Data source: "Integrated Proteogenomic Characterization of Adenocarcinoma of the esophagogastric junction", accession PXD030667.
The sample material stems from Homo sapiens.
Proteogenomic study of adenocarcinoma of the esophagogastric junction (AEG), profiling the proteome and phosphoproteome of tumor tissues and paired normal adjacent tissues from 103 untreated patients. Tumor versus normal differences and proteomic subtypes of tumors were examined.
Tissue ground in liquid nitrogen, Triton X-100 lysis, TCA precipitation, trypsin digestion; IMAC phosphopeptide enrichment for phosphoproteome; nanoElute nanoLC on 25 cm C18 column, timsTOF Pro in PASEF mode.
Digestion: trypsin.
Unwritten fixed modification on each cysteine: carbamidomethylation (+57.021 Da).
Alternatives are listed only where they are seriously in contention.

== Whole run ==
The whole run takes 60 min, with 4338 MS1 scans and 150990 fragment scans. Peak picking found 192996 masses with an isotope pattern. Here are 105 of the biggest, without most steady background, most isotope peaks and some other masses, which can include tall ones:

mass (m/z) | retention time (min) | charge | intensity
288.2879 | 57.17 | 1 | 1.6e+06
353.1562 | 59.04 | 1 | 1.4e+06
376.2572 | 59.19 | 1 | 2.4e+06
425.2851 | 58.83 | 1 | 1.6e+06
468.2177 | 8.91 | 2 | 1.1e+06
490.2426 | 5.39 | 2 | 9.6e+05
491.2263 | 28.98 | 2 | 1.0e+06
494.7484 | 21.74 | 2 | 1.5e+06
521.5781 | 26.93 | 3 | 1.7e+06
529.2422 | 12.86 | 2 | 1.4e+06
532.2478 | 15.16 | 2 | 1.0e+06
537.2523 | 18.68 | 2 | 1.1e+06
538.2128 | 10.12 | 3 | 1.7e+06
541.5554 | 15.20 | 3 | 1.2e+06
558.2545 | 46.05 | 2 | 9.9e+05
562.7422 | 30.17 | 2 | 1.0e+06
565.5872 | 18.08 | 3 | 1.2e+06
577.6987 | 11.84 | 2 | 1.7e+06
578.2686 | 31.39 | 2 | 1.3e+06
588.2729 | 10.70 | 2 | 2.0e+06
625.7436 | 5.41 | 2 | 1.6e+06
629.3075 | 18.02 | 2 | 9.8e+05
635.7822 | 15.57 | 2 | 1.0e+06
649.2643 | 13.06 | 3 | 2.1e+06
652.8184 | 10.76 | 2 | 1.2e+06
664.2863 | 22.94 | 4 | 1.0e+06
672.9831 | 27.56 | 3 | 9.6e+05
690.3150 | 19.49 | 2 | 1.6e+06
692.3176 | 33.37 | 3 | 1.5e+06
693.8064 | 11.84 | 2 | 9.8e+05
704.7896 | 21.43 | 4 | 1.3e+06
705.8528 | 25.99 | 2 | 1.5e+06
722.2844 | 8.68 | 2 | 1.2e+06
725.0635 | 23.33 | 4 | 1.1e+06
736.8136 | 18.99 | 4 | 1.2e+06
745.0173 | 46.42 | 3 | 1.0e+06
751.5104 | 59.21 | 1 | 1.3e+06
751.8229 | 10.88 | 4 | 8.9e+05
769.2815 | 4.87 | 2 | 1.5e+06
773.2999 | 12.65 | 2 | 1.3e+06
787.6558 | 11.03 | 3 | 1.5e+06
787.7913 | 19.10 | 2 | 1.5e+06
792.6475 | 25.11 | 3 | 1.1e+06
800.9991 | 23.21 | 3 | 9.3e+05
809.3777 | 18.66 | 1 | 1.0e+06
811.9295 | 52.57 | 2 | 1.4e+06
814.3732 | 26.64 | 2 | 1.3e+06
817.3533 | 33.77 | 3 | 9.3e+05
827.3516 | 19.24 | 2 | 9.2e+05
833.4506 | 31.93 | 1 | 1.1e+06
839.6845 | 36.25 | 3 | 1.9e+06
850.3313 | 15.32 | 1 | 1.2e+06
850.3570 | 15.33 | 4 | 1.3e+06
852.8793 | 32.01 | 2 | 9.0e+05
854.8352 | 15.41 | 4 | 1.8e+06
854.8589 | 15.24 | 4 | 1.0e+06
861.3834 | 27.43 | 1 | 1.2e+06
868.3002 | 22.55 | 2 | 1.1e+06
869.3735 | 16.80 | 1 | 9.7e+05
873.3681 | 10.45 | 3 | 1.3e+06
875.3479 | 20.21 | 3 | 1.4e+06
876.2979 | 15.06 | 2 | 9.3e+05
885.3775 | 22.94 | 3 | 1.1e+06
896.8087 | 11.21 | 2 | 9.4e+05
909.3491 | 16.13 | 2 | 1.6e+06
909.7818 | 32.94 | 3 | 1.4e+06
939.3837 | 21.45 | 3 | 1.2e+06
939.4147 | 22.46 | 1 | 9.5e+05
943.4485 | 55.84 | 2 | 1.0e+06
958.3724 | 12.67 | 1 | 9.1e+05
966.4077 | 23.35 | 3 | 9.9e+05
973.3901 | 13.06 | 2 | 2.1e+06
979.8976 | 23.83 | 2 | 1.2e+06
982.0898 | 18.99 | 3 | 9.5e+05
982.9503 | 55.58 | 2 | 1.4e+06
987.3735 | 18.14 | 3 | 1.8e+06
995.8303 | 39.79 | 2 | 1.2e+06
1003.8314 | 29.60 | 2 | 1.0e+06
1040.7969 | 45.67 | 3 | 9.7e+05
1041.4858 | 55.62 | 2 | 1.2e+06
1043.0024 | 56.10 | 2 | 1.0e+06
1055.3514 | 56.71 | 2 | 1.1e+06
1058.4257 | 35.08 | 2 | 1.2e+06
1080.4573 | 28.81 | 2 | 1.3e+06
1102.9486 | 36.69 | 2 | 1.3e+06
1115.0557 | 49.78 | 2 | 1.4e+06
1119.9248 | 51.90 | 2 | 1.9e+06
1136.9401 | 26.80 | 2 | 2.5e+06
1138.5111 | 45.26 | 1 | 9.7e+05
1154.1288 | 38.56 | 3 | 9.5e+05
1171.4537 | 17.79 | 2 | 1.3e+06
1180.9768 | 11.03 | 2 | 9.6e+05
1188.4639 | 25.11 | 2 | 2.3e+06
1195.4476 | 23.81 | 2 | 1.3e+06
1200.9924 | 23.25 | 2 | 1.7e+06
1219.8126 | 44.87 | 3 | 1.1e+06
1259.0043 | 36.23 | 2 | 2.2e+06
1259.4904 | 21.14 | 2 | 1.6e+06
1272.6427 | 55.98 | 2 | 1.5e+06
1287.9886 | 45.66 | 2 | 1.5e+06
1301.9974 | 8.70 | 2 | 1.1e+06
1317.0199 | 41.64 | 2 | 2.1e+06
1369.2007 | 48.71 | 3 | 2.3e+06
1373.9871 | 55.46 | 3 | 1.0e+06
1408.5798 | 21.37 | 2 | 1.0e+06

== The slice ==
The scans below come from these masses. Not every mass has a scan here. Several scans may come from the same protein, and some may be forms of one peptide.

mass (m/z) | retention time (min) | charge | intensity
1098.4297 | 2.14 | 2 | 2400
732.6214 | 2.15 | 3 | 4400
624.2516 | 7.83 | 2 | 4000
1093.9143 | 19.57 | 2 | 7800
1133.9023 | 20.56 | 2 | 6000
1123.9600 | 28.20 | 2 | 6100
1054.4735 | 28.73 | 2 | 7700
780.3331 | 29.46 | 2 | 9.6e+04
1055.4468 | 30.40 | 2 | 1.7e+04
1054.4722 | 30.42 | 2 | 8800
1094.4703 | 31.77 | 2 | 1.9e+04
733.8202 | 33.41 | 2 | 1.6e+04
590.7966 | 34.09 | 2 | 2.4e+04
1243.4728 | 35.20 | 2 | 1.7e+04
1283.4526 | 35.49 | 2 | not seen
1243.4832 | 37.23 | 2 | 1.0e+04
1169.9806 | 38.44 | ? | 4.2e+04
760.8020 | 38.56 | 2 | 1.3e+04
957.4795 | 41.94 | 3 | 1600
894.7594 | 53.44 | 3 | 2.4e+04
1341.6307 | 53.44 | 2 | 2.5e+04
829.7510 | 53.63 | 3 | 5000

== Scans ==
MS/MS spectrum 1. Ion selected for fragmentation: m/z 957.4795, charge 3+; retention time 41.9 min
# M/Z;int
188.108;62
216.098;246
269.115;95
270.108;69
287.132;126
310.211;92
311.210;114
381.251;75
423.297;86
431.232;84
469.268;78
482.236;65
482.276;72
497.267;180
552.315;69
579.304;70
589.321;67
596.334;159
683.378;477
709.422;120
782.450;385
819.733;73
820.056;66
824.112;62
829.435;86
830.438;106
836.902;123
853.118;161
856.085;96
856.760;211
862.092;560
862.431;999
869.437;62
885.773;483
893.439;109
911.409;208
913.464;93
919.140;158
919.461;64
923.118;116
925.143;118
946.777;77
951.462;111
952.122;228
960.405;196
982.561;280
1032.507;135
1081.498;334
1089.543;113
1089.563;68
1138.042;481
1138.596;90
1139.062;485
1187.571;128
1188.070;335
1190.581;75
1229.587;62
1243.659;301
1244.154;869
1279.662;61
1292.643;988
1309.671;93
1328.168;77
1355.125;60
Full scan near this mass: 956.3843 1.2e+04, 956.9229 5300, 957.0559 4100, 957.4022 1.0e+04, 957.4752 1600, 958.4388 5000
Candidate: NTAPLVICSELHKS[+79.9663]EESIVPRPEGK, fairly high, 90%
Source protein: Erythroid membrane-associated protein (ERMAP, Q96PL5)
Matched peaks: 683.38 [y6], 782.45 [y7], 982.56 [y9], 836.90 [y14(2+)], 893.44 [y15(2+)], 1081.50 [y18(2+)], 1138.04 [y19(2+)], 1187.57 [y20(2+)], 1292.64 [y22(2+)], 862.09 [y22(3+)], 1328.17 [y23(2+)], 885.77 [y23(3+)], 919.46 [y24(3+)], 216.10 [b2], 287.13 [b3], 497.27 [b5], 596.33 [b6], 709.42 [b7], 869.44 [b8], 1309.67 [y12-98], 1032.51 [y18-98(2+)], 1138.60 [y20-98(2+)], 1243.66 [y22-98(2+)], 270.11 [b3-17], 579.30 [b6-17], 951.46 [p-18(3+)], 310.21 [int PLV], 423.30 [int PLVI], 862.43 [y22(3+) M+1], 1188.07 [y20(2+) M+1], 1244.15 [y22-98(2+) M+1]

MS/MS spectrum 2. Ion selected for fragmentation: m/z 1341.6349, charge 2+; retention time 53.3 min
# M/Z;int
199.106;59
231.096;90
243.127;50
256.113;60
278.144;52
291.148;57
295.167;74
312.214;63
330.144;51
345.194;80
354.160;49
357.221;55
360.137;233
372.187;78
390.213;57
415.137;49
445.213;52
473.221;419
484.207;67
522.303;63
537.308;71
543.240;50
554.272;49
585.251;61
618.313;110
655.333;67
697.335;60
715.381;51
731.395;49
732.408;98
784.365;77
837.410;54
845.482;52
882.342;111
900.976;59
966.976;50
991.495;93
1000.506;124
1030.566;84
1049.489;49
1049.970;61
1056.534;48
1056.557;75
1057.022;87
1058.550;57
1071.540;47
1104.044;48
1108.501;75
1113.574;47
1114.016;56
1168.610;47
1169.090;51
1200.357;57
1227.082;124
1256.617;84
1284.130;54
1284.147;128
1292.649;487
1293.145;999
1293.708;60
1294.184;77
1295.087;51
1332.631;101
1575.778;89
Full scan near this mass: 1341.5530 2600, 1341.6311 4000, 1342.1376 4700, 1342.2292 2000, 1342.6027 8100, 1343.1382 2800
Candidate: TEELIES[+79.9663]PKLESSEGEIIQTVDR, fairly high, 90%
Source protein: Protein SCAF11 (SCAF11, Q99590)
Matched peaks: 618.31 [y5], 731.40 [y6], 1030.57 [y9], 1575.78 [y14], 900.98 [y16(2+)], 231.10 [b2], 360.14 [b3], 473.22 [b4], 882.34 [b7], 372.19 [y3-17], 1056.53 [y19-98(2+)], 697.34 [b6-18], 784.37 [b7-98], 1292.65 [p-98(2+)], 1332.63 [p-18(2+)], 1293.15 [p-98(2+) M+1]

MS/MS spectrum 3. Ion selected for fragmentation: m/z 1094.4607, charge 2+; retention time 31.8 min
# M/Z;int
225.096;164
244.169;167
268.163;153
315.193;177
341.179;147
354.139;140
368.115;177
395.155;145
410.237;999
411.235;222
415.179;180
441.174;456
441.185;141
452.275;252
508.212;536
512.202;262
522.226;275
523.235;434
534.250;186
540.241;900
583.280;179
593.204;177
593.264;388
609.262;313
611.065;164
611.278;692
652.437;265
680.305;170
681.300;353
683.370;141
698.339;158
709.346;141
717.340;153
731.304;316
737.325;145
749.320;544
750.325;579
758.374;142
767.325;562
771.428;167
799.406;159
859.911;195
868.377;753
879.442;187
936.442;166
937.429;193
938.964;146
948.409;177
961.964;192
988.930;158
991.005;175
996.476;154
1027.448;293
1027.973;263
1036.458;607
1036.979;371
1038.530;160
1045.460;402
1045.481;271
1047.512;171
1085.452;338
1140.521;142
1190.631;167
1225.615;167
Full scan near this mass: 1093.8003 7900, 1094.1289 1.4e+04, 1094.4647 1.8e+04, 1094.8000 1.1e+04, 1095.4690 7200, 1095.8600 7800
Candidate: TDHSVAS[+79.9663]SPSSAISTATPS[+79.9663]PK, low, 40%; alternatively TDHSVASS[+79.9663]PSSAISTATPS[+79.9663]PK, low, 40%; alternatively TDHSVASSPSS[+79.9663]AISTATPS[+79.9663]PK, very low, 10%; alternatively TDHSVASSPS[+79.9663]SAISTATPS[+79.9663]PK, very low, 5%
Too few site-determining ions to place the modification firmly.
Source protein: Histone demethylase UTY (UTY, O14607)
Matched peaks (first sequence): 244.17 [y2], 508.21 [y4], 609.26 [y5], 680.31 [y6], 868.38 [y8], 354.14 [b3], 441.17 [b4], 540.24 [b5], 611.28 [b6], 410.24 [y4-98], 683.37 [y7-98], 937.43 [y19-98(2+)], 522.23 [b5-18], 593.26 [b6-18], 767.33 [b8-98], 583.28 [a6], 1045.48 [p-98(2+)], 1085.45 [p-18(2+)], 225.10 [int HS]

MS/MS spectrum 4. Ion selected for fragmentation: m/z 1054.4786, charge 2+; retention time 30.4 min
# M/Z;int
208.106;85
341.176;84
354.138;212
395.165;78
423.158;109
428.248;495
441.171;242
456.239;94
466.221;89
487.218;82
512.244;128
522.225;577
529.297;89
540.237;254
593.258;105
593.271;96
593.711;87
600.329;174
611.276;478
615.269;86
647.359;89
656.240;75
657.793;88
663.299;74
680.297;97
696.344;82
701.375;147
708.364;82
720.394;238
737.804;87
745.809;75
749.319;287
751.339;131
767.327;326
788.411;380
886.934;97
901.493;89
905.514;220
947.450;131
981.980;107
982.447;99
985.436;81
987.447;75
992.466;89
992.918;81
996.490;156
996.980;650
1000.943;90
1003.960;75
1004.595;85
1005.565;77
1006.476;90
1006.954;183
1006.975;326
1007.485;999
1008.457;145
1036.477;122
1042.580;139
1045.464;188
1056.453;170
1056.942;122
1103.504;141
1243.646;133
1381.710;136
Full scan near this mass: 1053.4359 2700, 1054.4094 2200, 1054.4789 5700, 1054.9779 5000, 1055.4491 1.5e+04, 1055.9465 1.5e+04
Candidate: TDHSVASS[+79.9663]PSSAISTATPSPK, medium, 65%; alternatively TDHSVAS[+79.9663]SPSSAISTATPSPK, very low, 30%
Too few site-determining ions to place the modification firmly.
Source protein: Histone demethylase UTY (UTY, O14607)
Matched peaks (first sequence): 428.25 [y4], 529.30 [y5], 600.33 [y6], 701.38 [y7], 788.41 [y8], 901.49 [y9], 1243.65 [y13], 1003.96 [y20(2+)], 354.14 [b3], 441.17 [b4], 540.24 [b5], 611.28 [b6], 423.16 [b4-18], 522.23 [b5-18], 593.27 [b6-18], 680.30 [b7-18], 767.33 [b8-98], 745.81 [b15-18(2+)], 512.24 [a5], 1045.46 [p-18(2+)], 456.24 [int PSSAI]

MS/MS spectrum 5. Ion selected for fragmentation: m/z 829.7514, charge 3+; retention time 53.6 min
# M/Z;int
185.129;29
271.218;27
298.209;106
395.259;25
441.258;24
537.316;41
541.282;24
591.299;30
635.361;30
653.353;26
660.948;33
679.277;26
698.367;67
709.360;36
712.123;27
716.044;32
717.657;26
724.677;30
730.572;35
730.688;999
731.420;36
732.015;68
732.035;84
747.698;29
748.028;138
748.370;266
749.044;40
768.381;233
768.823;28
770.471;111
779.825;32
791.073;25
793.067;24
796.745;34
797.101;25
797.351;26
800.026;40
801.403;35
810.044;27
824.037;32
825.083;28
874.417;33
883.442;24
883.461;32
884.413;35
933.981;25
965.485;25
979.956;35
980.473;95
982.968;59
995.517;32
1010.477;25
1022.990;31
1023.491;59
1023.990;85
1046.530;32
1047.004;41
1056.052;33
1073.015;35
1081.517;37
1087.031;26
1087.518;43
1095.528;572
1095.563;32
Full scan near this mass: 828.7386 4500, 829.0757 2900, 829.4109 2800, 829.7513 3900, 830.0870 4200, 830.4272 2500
Candidate: IAIPQEAYNAVHVSGS[+79.9663]PTALAAVK, medium, 70%; alternatively IAIPQEAYNAVHVS[+79.9663]GSPTALAAVK, very low, 15%; alternatively something else, very low, 15%
Too few site-determining ions to place the modification firmly.
Source protein: Transcriptional regulator QRICH1 (QRICH1, Q2TAL8)
Matched peaks (first sequence): 770.47 [y8], 1081.52 [y11], 801.40 [y16(2+)], 982.97 [y19(2+)], 1047.00 [y20(2+)], 1095.53 [y21(2+)], 730.69 [y21(3+)], 768.38 [y22(3+)], 185.13 [b2], 298.21 [b3], 395.26 [b4], 874.42 [y17-17(2+)], 933.98 [y19-98(2+)], 1046.53 [y21-98(2+)], 1087.03 [y21-17(2+)], 797.10 [p-98(3+)]

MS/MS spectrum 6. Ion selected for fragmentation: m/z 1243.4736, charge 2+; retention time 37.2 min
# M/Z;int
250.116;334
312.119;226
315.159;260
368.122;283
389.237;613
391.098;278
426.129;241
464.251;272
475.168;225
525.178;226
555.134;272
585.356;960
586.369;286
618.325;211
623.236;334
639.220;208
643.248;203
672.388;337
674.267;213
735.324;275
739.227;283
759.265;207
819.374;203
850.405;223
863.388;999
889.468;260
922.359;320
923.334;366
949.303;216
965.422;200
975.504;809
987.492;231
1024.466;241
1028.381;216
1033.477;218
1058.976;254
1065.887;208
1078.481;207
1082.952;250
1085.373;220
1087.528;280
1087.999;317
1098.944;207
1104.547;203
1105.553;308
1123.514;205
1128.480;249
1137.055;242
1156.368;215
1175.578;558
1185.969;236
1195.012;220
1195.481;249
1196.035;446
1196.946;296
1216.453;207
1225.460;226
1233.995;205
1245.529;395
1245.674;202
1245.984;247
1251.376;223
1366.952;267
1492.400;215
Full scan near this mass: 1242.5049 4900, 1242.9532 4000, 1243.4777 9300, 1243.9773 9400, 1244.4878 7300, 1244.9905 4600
Candidate: S[+79.9663]SSNDS[+79.9663]VDEETAESDTSPVLEK, low, 40%; alternatively S[+79.9663]S[+79.9663]SNDSVDEETAESDTSPVLEK, very low, 15%; alternatively S[+79.9663]SS[+79.9663]NDSVDEETAESDTSPVLEK, very low, 15%; alternatively SS[+79.9663]SNDS[+79.9663]VDEETAESDTSPVLEK, very low, 5%; alternatively something else, very low, 25%
Too few site-determining ions to place the modification firmly.
Source protein: Protein SCAF11 (SCAF11, Q99590), if the peptide is right
Matched peaks (first sequence): 389.24 [y3], 585.36 [y5], 672.39 [y6], 975.50 [y9], 1104.55 [y10], 1175.58 [y11], 1087.53 [y10-17], 739.23 [b7-98], 475.17 [int DEET]

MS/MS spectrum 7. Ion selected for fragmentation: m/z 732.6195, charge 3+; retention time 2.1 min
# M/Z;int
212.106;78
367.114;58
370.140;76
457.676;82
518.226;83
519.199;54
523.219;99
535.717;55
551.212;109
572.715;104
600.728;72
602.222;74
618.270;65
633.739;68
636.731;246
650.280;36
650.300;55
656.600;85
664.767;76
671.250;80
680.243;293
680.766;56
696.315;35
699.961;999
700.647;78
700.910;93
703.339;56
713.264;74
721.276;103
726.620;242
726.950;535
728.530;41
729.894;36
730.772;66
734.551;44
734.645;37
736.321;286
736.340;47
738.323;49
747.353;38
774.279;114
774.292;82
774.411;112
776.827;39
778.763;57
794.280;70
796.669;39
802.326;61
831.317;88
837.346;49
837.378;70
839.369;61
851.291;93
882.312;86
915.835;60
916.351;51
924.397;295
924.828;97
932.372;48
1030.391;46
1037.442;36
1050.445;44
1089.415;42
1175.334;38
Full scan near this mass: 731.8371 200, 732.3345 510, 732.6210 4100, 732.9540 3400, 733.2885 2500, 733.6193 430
Candidate: TQHKDHS[+79.9663]DNESTSSENSGR, fairly high, 95%
Source protein: Histone demethylase UTY (UTY, O14607)
Matched peaks: 736.32 [y7], 837.38 [y8], 924.40 [y9], 851.29 [y15(2+)], 747.35 [b6], 457.68 [b7(2+)], 636.73 [b10(2+)], 680.24 [b11(2+)], 730.77 [b12(2+)], 774.29 [b13(2+)], 882.31 [b15(2+)], 518.23 [y10-18(2+)], 802.33 [y15-98(2+)], 212.11 [b2-18], 523.22 [b9-98(2+)], 671.25 [b11-18(2+)], 699.96 [p-98(3+)], 726.62 [p-18(3+)], 726.95 [p-17(3+)]

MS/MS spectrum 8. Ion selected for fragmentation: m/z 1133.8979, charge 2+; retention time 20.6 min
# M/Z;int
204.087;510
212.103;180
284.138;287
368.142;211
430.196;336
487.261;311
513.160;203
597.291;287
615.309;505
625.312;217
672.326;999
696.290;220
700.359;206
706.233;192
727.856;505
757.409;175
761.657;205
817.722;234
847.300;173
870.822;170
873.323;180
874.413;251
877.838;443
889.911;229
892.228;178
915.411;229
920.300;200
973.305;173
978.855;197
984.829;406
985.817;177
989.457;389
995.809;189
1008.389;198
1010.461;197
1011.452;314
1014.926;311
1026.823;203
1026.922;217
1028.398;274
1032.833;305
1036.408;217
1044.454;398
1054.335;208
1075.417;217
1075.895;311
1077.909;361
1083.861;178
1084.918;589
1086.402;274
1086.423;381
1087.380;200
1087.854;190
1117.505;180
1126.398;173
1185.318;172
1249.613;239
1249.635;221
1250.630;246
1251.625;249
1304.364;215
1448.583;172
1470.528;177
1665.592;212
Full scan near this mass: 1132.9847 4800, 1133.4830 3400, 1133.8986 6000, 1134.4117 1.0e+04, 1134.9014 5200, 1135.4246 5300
Candidate: NS[+79.9663]VEGDSTS[+79.9663]DAEGDAGPAGQDK, very low, 25%; alternatively NSVEGDS[+79.9663]TS[+79.9663]DAEGDAGPAGQDK, very low, 10%; alternatively NS[+79.9663]VEGDS[+79.9663]TSDAEGDAGPAGQDK, very low, 10%; alternatively NS[+79.9663]VEGDST[+79.9663]SDAEGDAGPAGQDK, very low, 5%; alternatively something else, low, 50%
Too few site-determining ions to place the modification firmly.
Source protein: Isoform 2 of TRAF3-interacting protein 1 (TRAF3IP1, Q8TDR0-2), if the peptide is right
Matched peaks (first sequence): 615.31 [y6], 672.33 [y7], 915.41 [y10], 1044.45 [y11], 430.20 [y4-17], 597.29 [y6-18], 870.82 [y18-17(2+)], 1054.34 [b10-98], 1084.92 [p-98(2+)]

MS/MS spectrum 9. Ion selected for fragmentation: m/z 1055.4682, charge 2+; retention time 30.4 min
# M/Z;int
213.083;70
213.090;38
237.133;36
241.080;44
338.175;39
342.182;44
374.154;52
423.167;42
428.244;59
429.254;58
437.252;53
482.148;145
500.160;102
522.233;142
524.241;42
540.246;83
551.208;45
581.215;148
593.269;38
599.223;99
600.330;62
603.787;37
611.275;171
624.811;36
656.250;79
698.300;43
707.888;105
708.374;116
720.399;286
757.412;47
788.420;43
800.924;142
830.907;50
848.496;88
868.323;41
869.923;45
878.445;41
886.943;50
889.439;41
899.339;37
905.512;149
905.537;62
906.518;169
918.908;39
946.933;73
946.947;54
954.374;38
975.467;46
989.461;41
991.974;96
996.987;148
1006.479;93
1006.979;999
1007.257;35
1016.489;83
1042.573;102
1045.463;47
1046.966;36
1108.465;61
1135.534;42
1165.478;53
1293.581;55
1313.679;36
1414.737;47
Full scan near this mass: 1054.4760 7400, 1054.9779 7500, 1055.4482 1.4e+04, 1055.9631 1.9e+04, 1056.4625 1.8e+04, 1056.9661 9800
Candidate: TDHSVASS[+79.9663]PSSAISTATPSPK selected as M+2, very low, 30%; alternatively TDHSVASSPSS[+79.9663]AISTATPSPK selected as M+2, very low, 20%; alternatively TDHSVASSPS[+79.9663]SAISTATPSPK selected as M+2, very low, 10%; alternatively something else, low, 40%
Too few site-determining ions to place the modification firmly.
Source protein: Histone demethylase UTY (UTY, O14607), if the peptide is right
Matched peaks (first sequence): 428.24 [y4], 600.33 [y6], 788.42 [y8], 540.25 [b5], 611.28 [b6], 698.30 [b7], 423.17 [b4-18], 522.23 [b5-18], 593.27 [b6-18], 1045.46 [p-18(2+)]

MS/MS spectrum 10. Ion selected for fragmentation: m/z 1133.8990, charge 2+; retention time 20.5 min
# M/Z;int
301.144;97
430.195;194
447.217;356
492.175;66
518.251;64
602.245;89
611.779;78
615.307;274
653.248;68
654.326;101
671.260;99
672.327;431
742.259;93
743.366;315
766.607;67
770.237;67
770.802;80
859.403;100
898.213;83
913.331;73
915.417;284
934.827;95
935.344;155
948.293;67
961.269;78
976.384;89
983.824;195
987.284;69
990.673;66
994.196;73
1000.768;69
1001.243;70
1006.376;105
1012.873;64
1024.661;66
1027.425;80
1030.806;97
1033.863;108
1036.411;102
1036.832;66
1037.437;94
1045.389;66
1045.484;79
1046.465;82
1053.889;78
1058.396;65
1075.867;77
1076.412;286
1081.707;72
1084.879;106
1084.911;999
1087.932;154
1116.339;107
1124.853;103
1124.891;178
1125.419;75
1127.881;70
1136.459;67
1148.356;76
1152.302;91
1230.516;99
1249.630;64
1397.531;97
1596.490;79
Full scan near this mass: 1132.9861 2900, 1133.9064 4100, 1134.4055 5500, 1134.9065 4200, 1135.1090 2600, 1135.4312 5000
Candidate: NSVEGDS[+79.9663]TS[+79.9663]DAEGDAGPAGQDK, medium, 65%; alternatively NSVEGDS[+79.9663]T[+79.9663]SDAEGDAGPAGQDK, very low, 15%; alternatively NSVEGDST[+79.9663]S[+79.9663]DAEGDAGPAGQDK, very low, 15%
Too few site-determining ions to place the modification firmly.
Source protein: Isoform 2 of TRAF3-interacting protein 1 (TRAF3IP1, Q8TDR0-2)
Matched peaks (first sequence): 447.22 [y4], 518.25 [y5], 615.31 [y6], 672.33 [y7], 743.37 [y8], 915.42 [y10], 1230.52 [y13], 1397.53 [y14], 983.82 [y19(2+)], 430.20 [b4], 602.25 [b6], 1152.30 [b10], 654.33 [y7-18], 1027.43 [y11-17], 934.83 [y19-98(2+)], 671.26 [b7-98], 1084.91 [p-98(2+)], 1124.89 [p-18(2+)]

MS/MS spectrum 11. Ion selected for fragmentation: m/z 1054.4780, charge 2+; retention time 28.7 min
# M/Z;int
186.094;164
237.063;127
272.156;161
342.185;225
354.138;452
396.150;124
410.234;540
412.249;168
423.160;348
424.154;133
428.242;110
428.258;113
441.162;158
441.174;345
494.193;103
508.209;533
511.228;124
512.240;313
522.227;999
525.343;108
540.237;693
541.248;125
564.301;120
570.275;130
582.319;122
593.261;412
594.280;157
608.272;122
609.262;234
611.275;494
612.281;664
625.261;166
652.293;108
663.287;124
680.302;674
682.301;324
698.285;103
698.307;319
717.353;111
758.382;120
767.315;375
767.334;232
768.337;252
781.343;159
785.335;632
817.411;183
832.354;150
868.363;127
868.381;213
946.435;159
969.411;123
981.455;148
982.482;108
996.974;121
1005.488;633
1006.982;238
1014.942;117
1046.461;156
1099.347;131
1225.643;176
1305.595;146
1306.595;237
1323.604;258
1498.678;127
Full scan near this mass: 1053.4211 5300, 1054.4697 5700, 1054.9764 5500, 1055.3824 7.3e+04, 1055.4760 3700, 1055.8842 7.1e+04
Candidate: TDHSVASSPSSAISTATPS[+79.9663]PK, fairly high, 95%
Source protein: Histone demethylase UTY (UTY, O14607)
Matched peaks: 508.21 [y4], 609.26 [y5], 680.30 [y6], 781.34 [y7], 868.38 [y8], 981.46 [y9], 570.28 [y11(2+)], 1323.60 [y13], 946.44 [y19(2+)], 354.14 [b3], 441.17 [b4], 540.24 [b5], 611.28 [b6], 698.31 [b7], 785.34 [b8], 969.41 [b10], 410.23 [y4-98], 582.32 [y6-98], 1225.64 [y13-98], 1305.60 [y13-18], 1306.60 [y13-17], 423.16 [b4-18], 522.23 [b5-18], 593.26 [b6-18], 767.33 [b8-18], 512.24 [a5], 1005.49 [p-98(2+)], 272.16 [int SAI]

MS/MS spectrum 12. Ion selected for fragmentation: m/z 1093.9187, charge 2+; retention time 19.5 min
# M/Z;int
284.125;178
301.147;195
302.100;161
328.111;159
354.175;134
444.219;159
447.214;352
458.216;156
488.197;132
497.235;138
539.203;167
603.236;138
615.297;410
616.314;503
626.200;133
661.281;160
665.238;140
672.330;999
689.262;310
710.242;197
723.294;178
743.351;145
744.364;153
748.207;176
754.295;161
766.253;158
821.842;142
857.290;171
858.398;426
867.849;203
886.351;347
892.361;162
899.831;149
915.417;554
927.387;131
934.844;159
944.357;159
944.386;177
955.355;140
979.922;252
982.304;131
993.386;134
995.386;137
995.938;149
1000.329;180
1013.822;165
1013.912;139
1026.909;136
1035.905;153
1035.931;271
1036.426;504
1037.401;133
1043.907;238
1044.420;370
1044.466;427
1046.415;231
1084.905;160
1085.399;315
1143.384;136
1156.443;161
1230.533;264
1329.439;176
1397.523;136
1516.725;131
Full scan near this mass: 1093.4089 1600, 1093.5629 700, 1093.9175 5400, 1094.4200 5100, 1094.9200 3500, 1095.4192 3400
Candidate: NSVEGDSTS[+79.9663]DAEGDAGPAGQDK, fairly high, 85%; alternatively NSVEGDS[+79.9663]TSDAEGDAGPAGQDK, very low, 10%
Too few site-determining ions to place the modification firmly.
Source protein: Isoform 2 of TRAF3-interacting protein 1 (TRAF3IP1, Q8TDR0-2)
Matched peaks (first sequence): 447.21 [y4], 615.30 [y6], 672.33 [y7], 858.40 [y9], 915.42 [y10], 1044.47 [y11], 1230.53 [y13], 1397.52 [y14], 993.39 [y20(2+)], 301.15 [b3], 689.26 [b7], 1143.38 [b11], 1329.44 [b13], 934.84 [y19-18(2+)], 944.39 [y20-98(2+)], 284.13 [b3-17], 661.28 [a7], 1084.91 [p-18(2+)], 1085.40 [p-17(2+)], 302.10 [int EGD], 354.18 [int PAGQ]

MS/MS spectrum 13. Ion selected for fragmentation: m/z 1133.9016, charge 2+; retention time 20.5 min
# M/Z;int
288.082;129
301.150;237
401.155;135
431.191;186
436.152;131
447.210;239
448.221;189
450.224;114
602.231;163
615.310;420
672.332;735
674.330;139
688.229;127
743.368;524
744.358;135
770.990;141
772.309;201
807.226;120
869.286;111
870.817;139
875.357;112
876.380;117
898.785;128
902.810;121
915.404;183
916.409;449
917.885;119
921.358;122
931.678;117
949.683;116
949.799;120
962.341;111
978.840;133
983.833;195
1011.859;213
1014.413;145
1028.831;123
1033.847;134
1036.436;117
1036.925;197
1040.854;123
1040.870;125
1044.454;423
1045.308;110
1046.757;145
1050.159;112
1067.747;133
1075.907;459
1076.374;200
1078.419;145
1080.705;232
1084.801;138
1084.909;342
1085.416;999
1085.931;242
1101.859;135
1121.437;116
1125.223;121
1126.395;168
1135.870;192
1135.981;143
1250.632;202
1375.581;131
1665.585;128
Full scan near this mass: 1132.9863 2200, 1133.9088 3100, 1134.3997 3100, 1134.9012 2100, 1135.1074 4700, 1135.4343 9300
Against scan 12, this peptide measures about 79.97 Da heavier. Shared peaks include that scan's b3, y6, y7, y10 and y11.
Candidate: NSVEGDS[+79.9663]TS[+79.9663]DAEGDAGPAGQDK, low, 60%; alternatively NSVEGDST[+79.9663]S[+79.9663]DAEGDAGPAGQDK, very low, 25%; alternatively NSVEGDS[+79.9663]T[+79.9663]SDAEGDAGPAGQDK, very low, 5%
Too few site-determining ions to place the modification firmly.
Source protein: Isoform 2 of TRAF3-interacting protein 1 (TRAF3IP1, Q8TDR0-2)
Matched peaks (first sequence): 615.31 [y6], 672.33 [y7], 743.37 [y8], 915.40 [y10], 1044.45 [y11], 1665.59 [y16], 983.83 [y19(2+)], 301.15 [b3], 602.23 [b6], 772.31 [b8-98], 1084.91 [p-98(2+)]

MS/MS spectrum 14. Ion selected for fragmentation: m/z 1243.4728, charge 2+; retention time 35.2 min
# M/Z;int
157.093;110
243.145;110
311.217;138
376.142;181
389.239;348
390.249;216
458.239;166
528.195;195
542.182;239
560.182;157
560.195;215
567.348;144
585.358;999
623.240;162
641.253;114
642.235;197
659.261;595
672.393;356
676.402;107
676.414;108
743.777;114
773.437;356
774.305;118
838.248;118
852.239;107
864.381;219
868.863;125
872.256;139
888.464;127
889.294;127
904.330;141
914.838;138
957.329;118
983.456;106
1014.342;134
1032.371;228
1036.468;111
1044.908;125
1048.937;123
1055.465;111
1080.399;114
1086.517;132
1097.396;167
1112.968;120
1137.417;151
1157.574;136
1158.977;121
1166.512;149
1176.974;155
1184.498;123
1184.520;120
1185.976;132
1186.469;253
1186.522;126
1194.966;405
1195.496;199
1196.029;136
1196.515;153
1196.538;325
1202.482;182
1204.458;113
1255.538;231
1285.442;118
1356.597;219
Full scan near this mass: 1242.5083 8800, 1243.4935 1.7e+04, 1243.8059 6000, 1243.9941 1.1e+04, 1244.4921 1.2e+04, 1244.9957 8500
Candidate: SSSNDS[+79.9663]VDEETAES[+79.9663]DTSPVLEK, medium, 80%; alternatively S[+79.9663]SSNDSVDEETAES[+79.9663]DTSPVLEK, very low, 10%; alternatively SS[+79.9663]SNDSVDEETAES[+79.9663]DTSPVLEK, very low, 5%
Too few site-determining ions to place the modification firmly.
Source protein: Protein SCAF11 (SCAF11, Q99590)
Matched peaks (first sequence): 389.24 [y3], 585.36 [y5], 672.39 [y6], 773.44 [y7], 888.46 [y8], 1055.47 [y9], 1184.50 [y10], 1255.54 [y11], 1356.60 [y12], 376.14 [b4], 872.26 [b8], 567.35 [y5-18], 1086.52 [y10-98], 1166.51 [y10-18], 1157.57 [y11-98], 560.20 [b6-98], 659.26 [b7-98], 774.31 [b8-98], 1032.37 [b10-98], 1204.46 [b12-98]

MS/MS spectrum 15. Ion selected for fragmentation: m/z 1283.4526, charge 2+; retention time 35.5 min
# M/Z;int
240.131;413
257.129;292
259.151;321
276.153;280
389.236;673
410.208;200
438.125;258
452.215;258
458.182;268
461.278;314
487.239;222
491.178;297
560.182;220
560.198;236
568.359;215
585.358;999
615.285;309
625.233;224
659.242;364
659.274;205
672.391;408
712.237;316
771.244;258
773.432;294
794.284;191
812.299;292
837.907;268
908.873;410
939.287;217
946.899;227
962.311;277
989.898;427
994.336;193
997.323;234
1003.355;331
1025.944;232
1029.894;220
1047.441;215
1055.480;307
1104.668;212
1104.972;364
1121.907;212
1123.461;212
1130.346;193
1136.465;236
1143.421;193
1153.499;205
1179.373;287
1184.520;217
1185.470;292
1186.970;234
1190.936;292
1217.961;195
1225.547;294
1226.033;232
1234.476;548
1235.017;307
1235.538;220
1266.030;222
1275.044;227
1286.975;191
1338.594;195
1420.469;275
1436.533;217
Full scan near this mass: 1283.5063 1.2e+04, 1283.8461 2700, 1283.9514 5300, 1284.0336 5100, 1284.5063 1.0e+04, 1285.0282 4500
Candidate: SSSNDS[+79.9663]VDEET[+79.9663]AES[+79.9663]DTSPVLEK, low, 60%; alternatively S[+79.9663]SSNDSVDEET[+79.9663]AES[+79.9663]DTSPVLEK, very low, 15%; alternatively SS[+79.9663]SNDSVDEET[+79.9663]AES[+79.9663]DTSPVLEK, very low, 5%; alternatively SSS[+79.9663]NDSVDEET[+79.9663]AES[+79.9663]DTSPVLEK, very low, 5%
Too few site-determining ions to place the modification firmly.
Source protein: Protein SCAF11 (SCAF11, Q99590)
Matched peaks (first sequence): 276.15 [y2], 389.24 [y3], 585.36 [y5], 672.39 [y6], 773.43 [y7], 1055.48 [y9], 1184.52 [y10], 1436.53 [y12], 491.18 [b5], 1130.35 [b10], 1338.59 [y12-98], 1190.94 [y21-98(2+)], 560.20 [b6-98], 659.27 [b7-98], 1234.48 [p-98(2+)]

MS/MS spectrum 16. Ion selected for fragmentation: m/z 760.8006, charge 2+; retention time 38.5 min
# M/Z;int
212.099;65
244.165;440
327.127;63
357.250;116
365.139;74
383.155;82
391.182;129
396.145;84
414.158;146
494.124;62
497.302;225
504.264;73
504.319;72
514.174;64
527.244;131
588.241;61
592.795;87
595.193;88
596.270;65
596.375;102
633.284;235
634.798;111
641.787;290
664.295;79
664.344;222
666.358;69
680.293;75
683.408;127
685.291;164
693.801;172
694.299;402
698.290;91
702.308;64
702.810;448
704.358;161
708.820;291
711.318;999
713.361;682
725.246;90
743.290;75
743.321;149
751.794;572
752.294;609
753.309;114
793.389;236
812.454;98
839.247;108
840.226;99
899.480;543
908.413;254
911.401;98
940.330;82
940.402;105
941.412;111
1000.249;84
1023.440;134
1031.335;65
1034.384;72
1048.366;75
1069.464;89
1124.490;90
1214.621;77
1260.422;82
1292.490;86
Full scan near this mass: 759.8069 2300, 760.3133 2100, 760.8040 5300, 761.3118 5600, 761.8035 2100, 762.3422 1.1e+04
Candidate: QTS[+79.9663]TDDECFIPK, low, 50%; alternatively QT[+79.9663]STDDECFIPK, low, 45%
Too few site-determining ions to place the modification firmly.
Source protein: Cytohesin-interacting protein (CYTIP, O60759)
Matched peaks (first sequence): 244.17 [y2], 357.25 [y3], 504.32 [y4], 664.34 [y5], 793.39 [y6], 908.41 [y7], 1023.44 [y8], 1124.49 [y9], 839.25 [b7-18], 840.23 [b7-17], 1000.25 [b8-17], 1260.42 [b10-17], 751.79 [p-18(2+)], 752.29 [p-17(2+)]

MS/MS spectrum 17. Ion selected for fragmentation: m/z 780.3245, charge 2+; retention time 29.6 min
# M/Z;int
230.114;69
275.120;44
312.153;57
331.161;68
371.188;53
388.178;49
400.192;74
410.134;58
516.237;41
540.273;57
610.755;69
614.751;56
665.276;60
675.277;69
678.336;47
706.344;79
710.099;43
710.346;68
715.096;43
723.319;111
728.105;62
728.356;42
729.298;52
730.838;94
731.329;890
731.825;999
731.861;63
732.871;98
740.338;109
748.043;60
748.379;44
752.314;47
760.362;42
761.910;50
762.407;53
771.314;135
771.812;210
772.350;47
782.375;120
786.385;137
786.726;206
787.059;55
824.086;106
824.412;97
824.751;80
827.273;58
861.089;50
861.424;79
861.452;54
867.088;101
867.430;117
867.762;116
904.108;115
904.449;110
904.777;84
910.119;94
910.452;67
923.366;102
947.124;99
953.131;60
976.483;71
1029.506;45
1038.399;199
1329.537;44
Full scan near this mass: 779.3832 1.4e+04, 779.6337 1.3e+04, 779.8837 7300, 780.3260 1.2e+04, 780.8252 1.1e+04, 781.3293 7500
Candidate: no reliable match

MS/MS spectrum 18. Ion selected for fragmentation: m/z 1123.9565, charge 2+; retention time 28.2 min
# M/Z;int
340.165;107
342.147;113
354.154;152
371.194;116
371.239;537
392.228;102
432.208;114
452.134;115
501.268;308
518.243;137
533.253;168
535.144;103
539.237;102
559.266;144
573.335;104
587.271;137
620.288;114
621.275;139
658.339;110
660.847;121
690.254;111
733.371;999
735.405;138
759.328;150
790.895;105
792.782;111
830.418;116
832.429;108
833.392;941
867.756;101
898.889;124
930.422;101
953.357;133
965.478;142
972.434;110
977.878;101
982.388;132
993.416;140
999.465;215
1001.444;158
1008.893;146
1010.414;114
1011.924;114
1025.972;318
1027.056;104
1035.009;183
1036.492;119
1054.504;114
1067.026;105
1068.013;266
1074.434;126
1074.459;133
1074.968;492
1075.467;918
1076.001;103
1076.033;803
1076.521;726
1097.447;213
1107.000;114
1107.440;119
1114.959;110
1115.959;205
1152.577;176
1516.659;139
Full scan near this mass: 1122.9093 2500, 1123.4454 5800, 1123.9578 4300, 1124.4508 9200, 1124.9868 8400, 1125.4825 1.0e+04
Candidate: FHS[+79.9663]PSTTWS[+79.9663]PNKDTPQEK, very low, 25%; alternatively FHS[+79.9663]PS[+79.9663]TTWSPNKDTPQEK, very low, 5%; alternatively FHS[+79.9663]PSTTWSPNKDT[+79.9663]PQEK, very low, 5%; alternatively something else, medium, 65%
Too few site-determining ions to place the modification firmly.
Source protein: Protein SCAF11 (SCAF11, Q99590), if the peptide is right
Matched peaks (first sequence): 501.27 [y4], 452.13 [b3], 1001.44 [y17-98(2+)], 354.15 [b3-98], 977.88 [b16-17(2+)], 1074.97 [p-98(2+)], 1114.96 [p-18(2+)], 1075.47 [p-98(2+) M+1]

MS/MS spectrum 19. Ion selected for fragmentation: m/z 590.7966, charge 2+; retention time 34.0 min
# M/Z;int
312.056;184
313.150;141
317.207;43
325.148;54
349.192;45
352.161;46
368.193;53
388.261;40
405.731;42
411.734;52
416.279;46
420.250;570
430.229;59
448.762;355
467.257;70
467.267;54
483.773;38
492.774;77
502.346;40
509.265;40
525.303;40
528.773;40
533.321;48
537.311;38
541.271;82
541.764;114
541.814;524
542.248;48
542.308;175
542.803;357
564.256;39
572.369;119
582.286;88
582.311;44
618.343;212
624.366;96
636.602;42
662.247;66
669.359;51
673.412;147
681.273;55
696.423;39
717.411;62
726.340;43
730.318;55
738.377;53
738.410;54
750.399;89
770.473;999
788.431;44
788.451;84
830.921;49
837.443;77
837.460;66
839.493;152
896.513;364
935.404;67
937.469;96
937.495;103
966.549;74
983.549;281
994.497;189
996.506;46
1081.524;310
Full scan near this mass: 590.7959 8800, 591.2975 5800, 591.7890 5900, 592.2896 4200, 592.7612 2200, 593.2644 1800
Candidate: VSGS[+79.9663]PTALAAVK, high, 99%
Source protein: Transcriptional regulator QRICH1 (QRICH1, Q2TAL8)
Matched peaks: 388.26 [y4], 572.37 [y6], 673.41 [y7], 770.47 [y8], 937.47 [y9], 994.50 [y10], 1081.52 [y11], 541.27 [y11(2+)], 839.49 [y9-98], 420.25 [y9-98(2+)], 896.51 [y10-98], 448.76 [y10-98(2+)], 983.55 [y11-98], 313.15 [b4-98], 662.25 [b7-18], 837.44 [b10-98], 541.81 [p-98(2+)], 582.29 [p-17(2+)], 312.06 [int SGS[+79.9663]], 525.30 [int PTALAA]

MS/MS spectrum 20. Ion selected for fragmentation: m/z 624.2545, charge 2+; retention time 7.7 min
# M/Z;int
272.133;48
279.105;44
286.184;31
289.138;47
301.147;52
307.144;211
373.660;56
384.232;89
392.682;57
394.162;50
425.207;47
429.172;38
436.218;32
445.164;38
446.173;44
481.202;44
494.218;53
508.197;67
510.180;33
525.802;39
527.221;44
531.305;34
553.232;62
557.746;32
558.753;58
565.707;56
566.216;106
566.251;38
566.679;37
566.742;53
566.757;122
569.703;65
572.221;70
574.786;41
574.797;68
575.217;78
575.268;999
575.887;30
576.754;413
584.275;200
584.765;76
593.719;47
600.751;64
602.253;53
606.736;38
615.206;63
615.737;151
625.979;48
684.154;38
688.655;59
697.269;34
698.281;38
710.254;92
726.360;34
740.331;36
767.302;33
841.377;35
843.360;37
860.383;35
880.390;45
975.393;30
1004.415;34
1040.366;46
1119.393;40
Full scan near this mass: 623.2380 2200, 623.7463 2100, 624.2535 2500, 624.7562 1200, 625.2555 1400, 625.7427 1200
Candidate: NRLS[+79.9663]SESSCK, medium, 75%; alternatively NRLSS[+79.9663]ESSCK, very low, 10%
Too few site-determining ions to place the modification firmly.
Source protein: Cytohesin-interacting protein (CYTIP, O60759)
Matched peaks (first sequence): 307.14 [y2], 481.20 [y4], 697.27 [y6], 384.23 [b3], 767.30 [b6], 575.27 [p-98(2+)], 615.74 [p-17(2+)]

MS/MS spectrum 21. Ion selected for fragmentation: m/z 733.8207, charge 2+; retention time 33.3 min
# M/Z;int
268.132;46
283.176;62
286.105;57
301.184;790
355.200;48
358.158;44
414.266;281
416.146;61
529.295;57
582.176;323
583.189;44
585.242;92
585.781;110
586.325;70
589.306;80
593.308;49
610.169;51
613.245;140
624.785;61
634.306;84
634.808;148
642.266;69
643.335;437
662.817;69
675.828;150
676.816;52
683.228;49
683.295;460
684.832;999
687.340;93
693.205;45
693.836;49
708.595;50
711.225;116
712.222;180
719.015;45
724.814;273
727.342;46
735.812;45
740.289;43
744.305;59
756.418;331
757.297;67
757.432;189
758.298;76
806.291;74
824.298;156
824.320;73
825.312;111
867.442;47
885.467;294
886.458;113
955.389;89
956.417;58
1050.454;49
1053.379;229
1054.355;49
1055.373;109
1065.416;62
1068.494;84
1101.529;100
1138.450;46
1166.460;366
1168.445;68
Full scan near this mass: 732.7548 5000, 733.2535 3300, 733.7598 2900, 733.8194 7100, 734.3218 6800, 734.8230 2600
Candidate: TPS[+79.9663]SEELGGDIPGK, medium, 80%; alternatively TPSS[+79.9663]EELGGDIPGK, very low, 15%
Too few site-determining ions to place the modification firmly.
Source protein: 1-phosphatidylinositol 4,5-bisphosphate phosphodiesterase beta-1 (PLCB1, Q9NQ66)
Matched peaks (first sequence): 301.18 [y3], 414.27 [y4], 529.30 [y5], 586.33 [y6], 643.34 [y7], 756.42 [y8], 885.47 [y9], 1101.53 [y11], 683.30 [y13(2+)], 582.18 [b5], 711.23 [b6], 824.30 [b7], 1053.38 [b10], 1166.46 [b11], 283.18 [y3-18], 867.44 [y9-18], 585.78 [y12-98(2+)], 634.31 [y13-98(2+)], 268.13 [b3-98], 613.25 [b6-98], 693.21 [b6-18], 806.29 [b7-18], 955.39 [b10-98], 1068.49 [b11-98], 1138.45 [a11], 684.83 [p-98(2+)], 724.81 [p-18(2+)], 610.17 [int PS[+79.9663]SEE]

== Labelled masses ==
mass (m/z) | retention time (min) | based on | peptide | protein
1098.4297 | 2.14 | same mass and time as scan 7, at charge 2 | TQHKDHS[+79.9663]DNESTSSENSGR | UTY
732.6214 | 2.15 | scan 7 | TQHKDHS[+79.9663]DNESTSSENSGR | UTY
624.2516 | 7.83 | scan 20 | NRLS[+79.9663]SESSCK (site uncertain) | CYTIP
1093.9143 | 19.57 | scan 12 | NSVEGDSTS[+79.9663]DAEGDAGPAGQDK (site uncertain) | TRAF3IP1
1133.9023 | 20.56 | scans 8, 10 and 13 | NSVEGDS[+79.9663]TS[+79.9663]DAEGDAGPAGQDK (site uncertain) | TRAF3IP1
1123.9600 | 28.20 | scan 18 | FHS[+79.9663]PSTTWS[+79.9663]PNKDTPQEK (only a guess) | SCAF11, if the peptide is right
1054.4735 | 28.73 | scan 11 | TDHSVASSPSSAISTATPS[+79.9663]PK | UTY
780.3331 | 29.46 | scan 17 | unlabelled | -
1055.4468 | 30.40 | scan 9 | TDHSVASS[+79.9663]PSSAISTATPSPK selected as M+2 (only a guess) | UTY, if the peptide is right
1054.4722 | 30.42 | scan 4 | TDHSVASS[+79.9663]PSSAISTATPSPK (site uncertain) | UTY
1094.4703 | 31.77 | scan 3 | TDHSVAS[+79.9663]SPSSAISTATPS[+79.9663]PK (site uncertain) | UTY
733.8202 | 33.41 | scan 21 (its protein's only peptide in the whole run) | TPS[+79.9663]SEELGGDIPGK (site uncertain) | PLCB1 (rests on one peptide)
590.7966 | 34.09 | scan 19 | VSGS[+79.9663]PTALAAVK | QRICH1
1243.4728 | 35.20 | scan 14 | SSSNDS[+79.9663]VDEETAES[+79.9663]DTSPVLEK (site uncertain) | SCAF11
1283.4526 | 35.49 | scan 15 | SSSNDS[+79.9663]VDEET[+79.9663]AES[+79.9663]DTSPVLEK (site uncertain) | SCAF11
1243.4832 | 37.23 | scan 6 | S[+79.9663]SSNDS[+79.9663]VDEETAESDTSPVLEK (only a guess) | SCAF11, if the peptide is right
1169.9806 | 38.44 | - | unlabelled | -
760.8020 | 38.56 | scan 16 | QTS[+79.9663]TDDECFIPK (site uncertain) | CYTIP
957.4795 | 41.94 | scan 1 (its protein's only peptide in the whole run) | NTAPLVICSELHKS[+79.9663]EESIVPRPEGK | ERMAP (rests on one peptide)
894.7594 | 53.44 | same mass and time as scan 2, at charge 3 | TEELIES[+79.9663]PKLESSEGEIIQTVDR | SCAF11
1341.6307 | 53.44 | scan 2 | TEELIES[+79.9663]PKLESSEGEIIQTVDR | SCAF11
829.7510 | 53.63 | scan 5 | IAIPQEAYNAVHVSGS[+79.9663]PTALAAVK (site uncertain) | QRICH1

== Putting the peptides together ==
- Scans 2, 14 and 15: 2 peptides of Protein SCAF11 (SCAF11, Q99590). These scans cover residues 400-421 and 602-624 of its 1463 residues. Scans 6 and 18 may belong here too.
- Scans 3, 4, 7 and 11: 2 peptides of Histone demethylase UTY (UTY, O14607). These scans cover residues 758-778 and 1002-1020 of its 1347 residues. Scan 9 may belong here too.
- Scans 5 and 19: 2 peptides of Transcriptional regulator QRICH1 (QRICH1, Q2TAL8). These scans cover residues 330-353 of its 776 residues.
- Scans 16 and 20: 2 peptides of Cytohesin-interacting protein (CYTIP, O60759). These scans cover residues 238-247 and 277-288 of its 359 residues.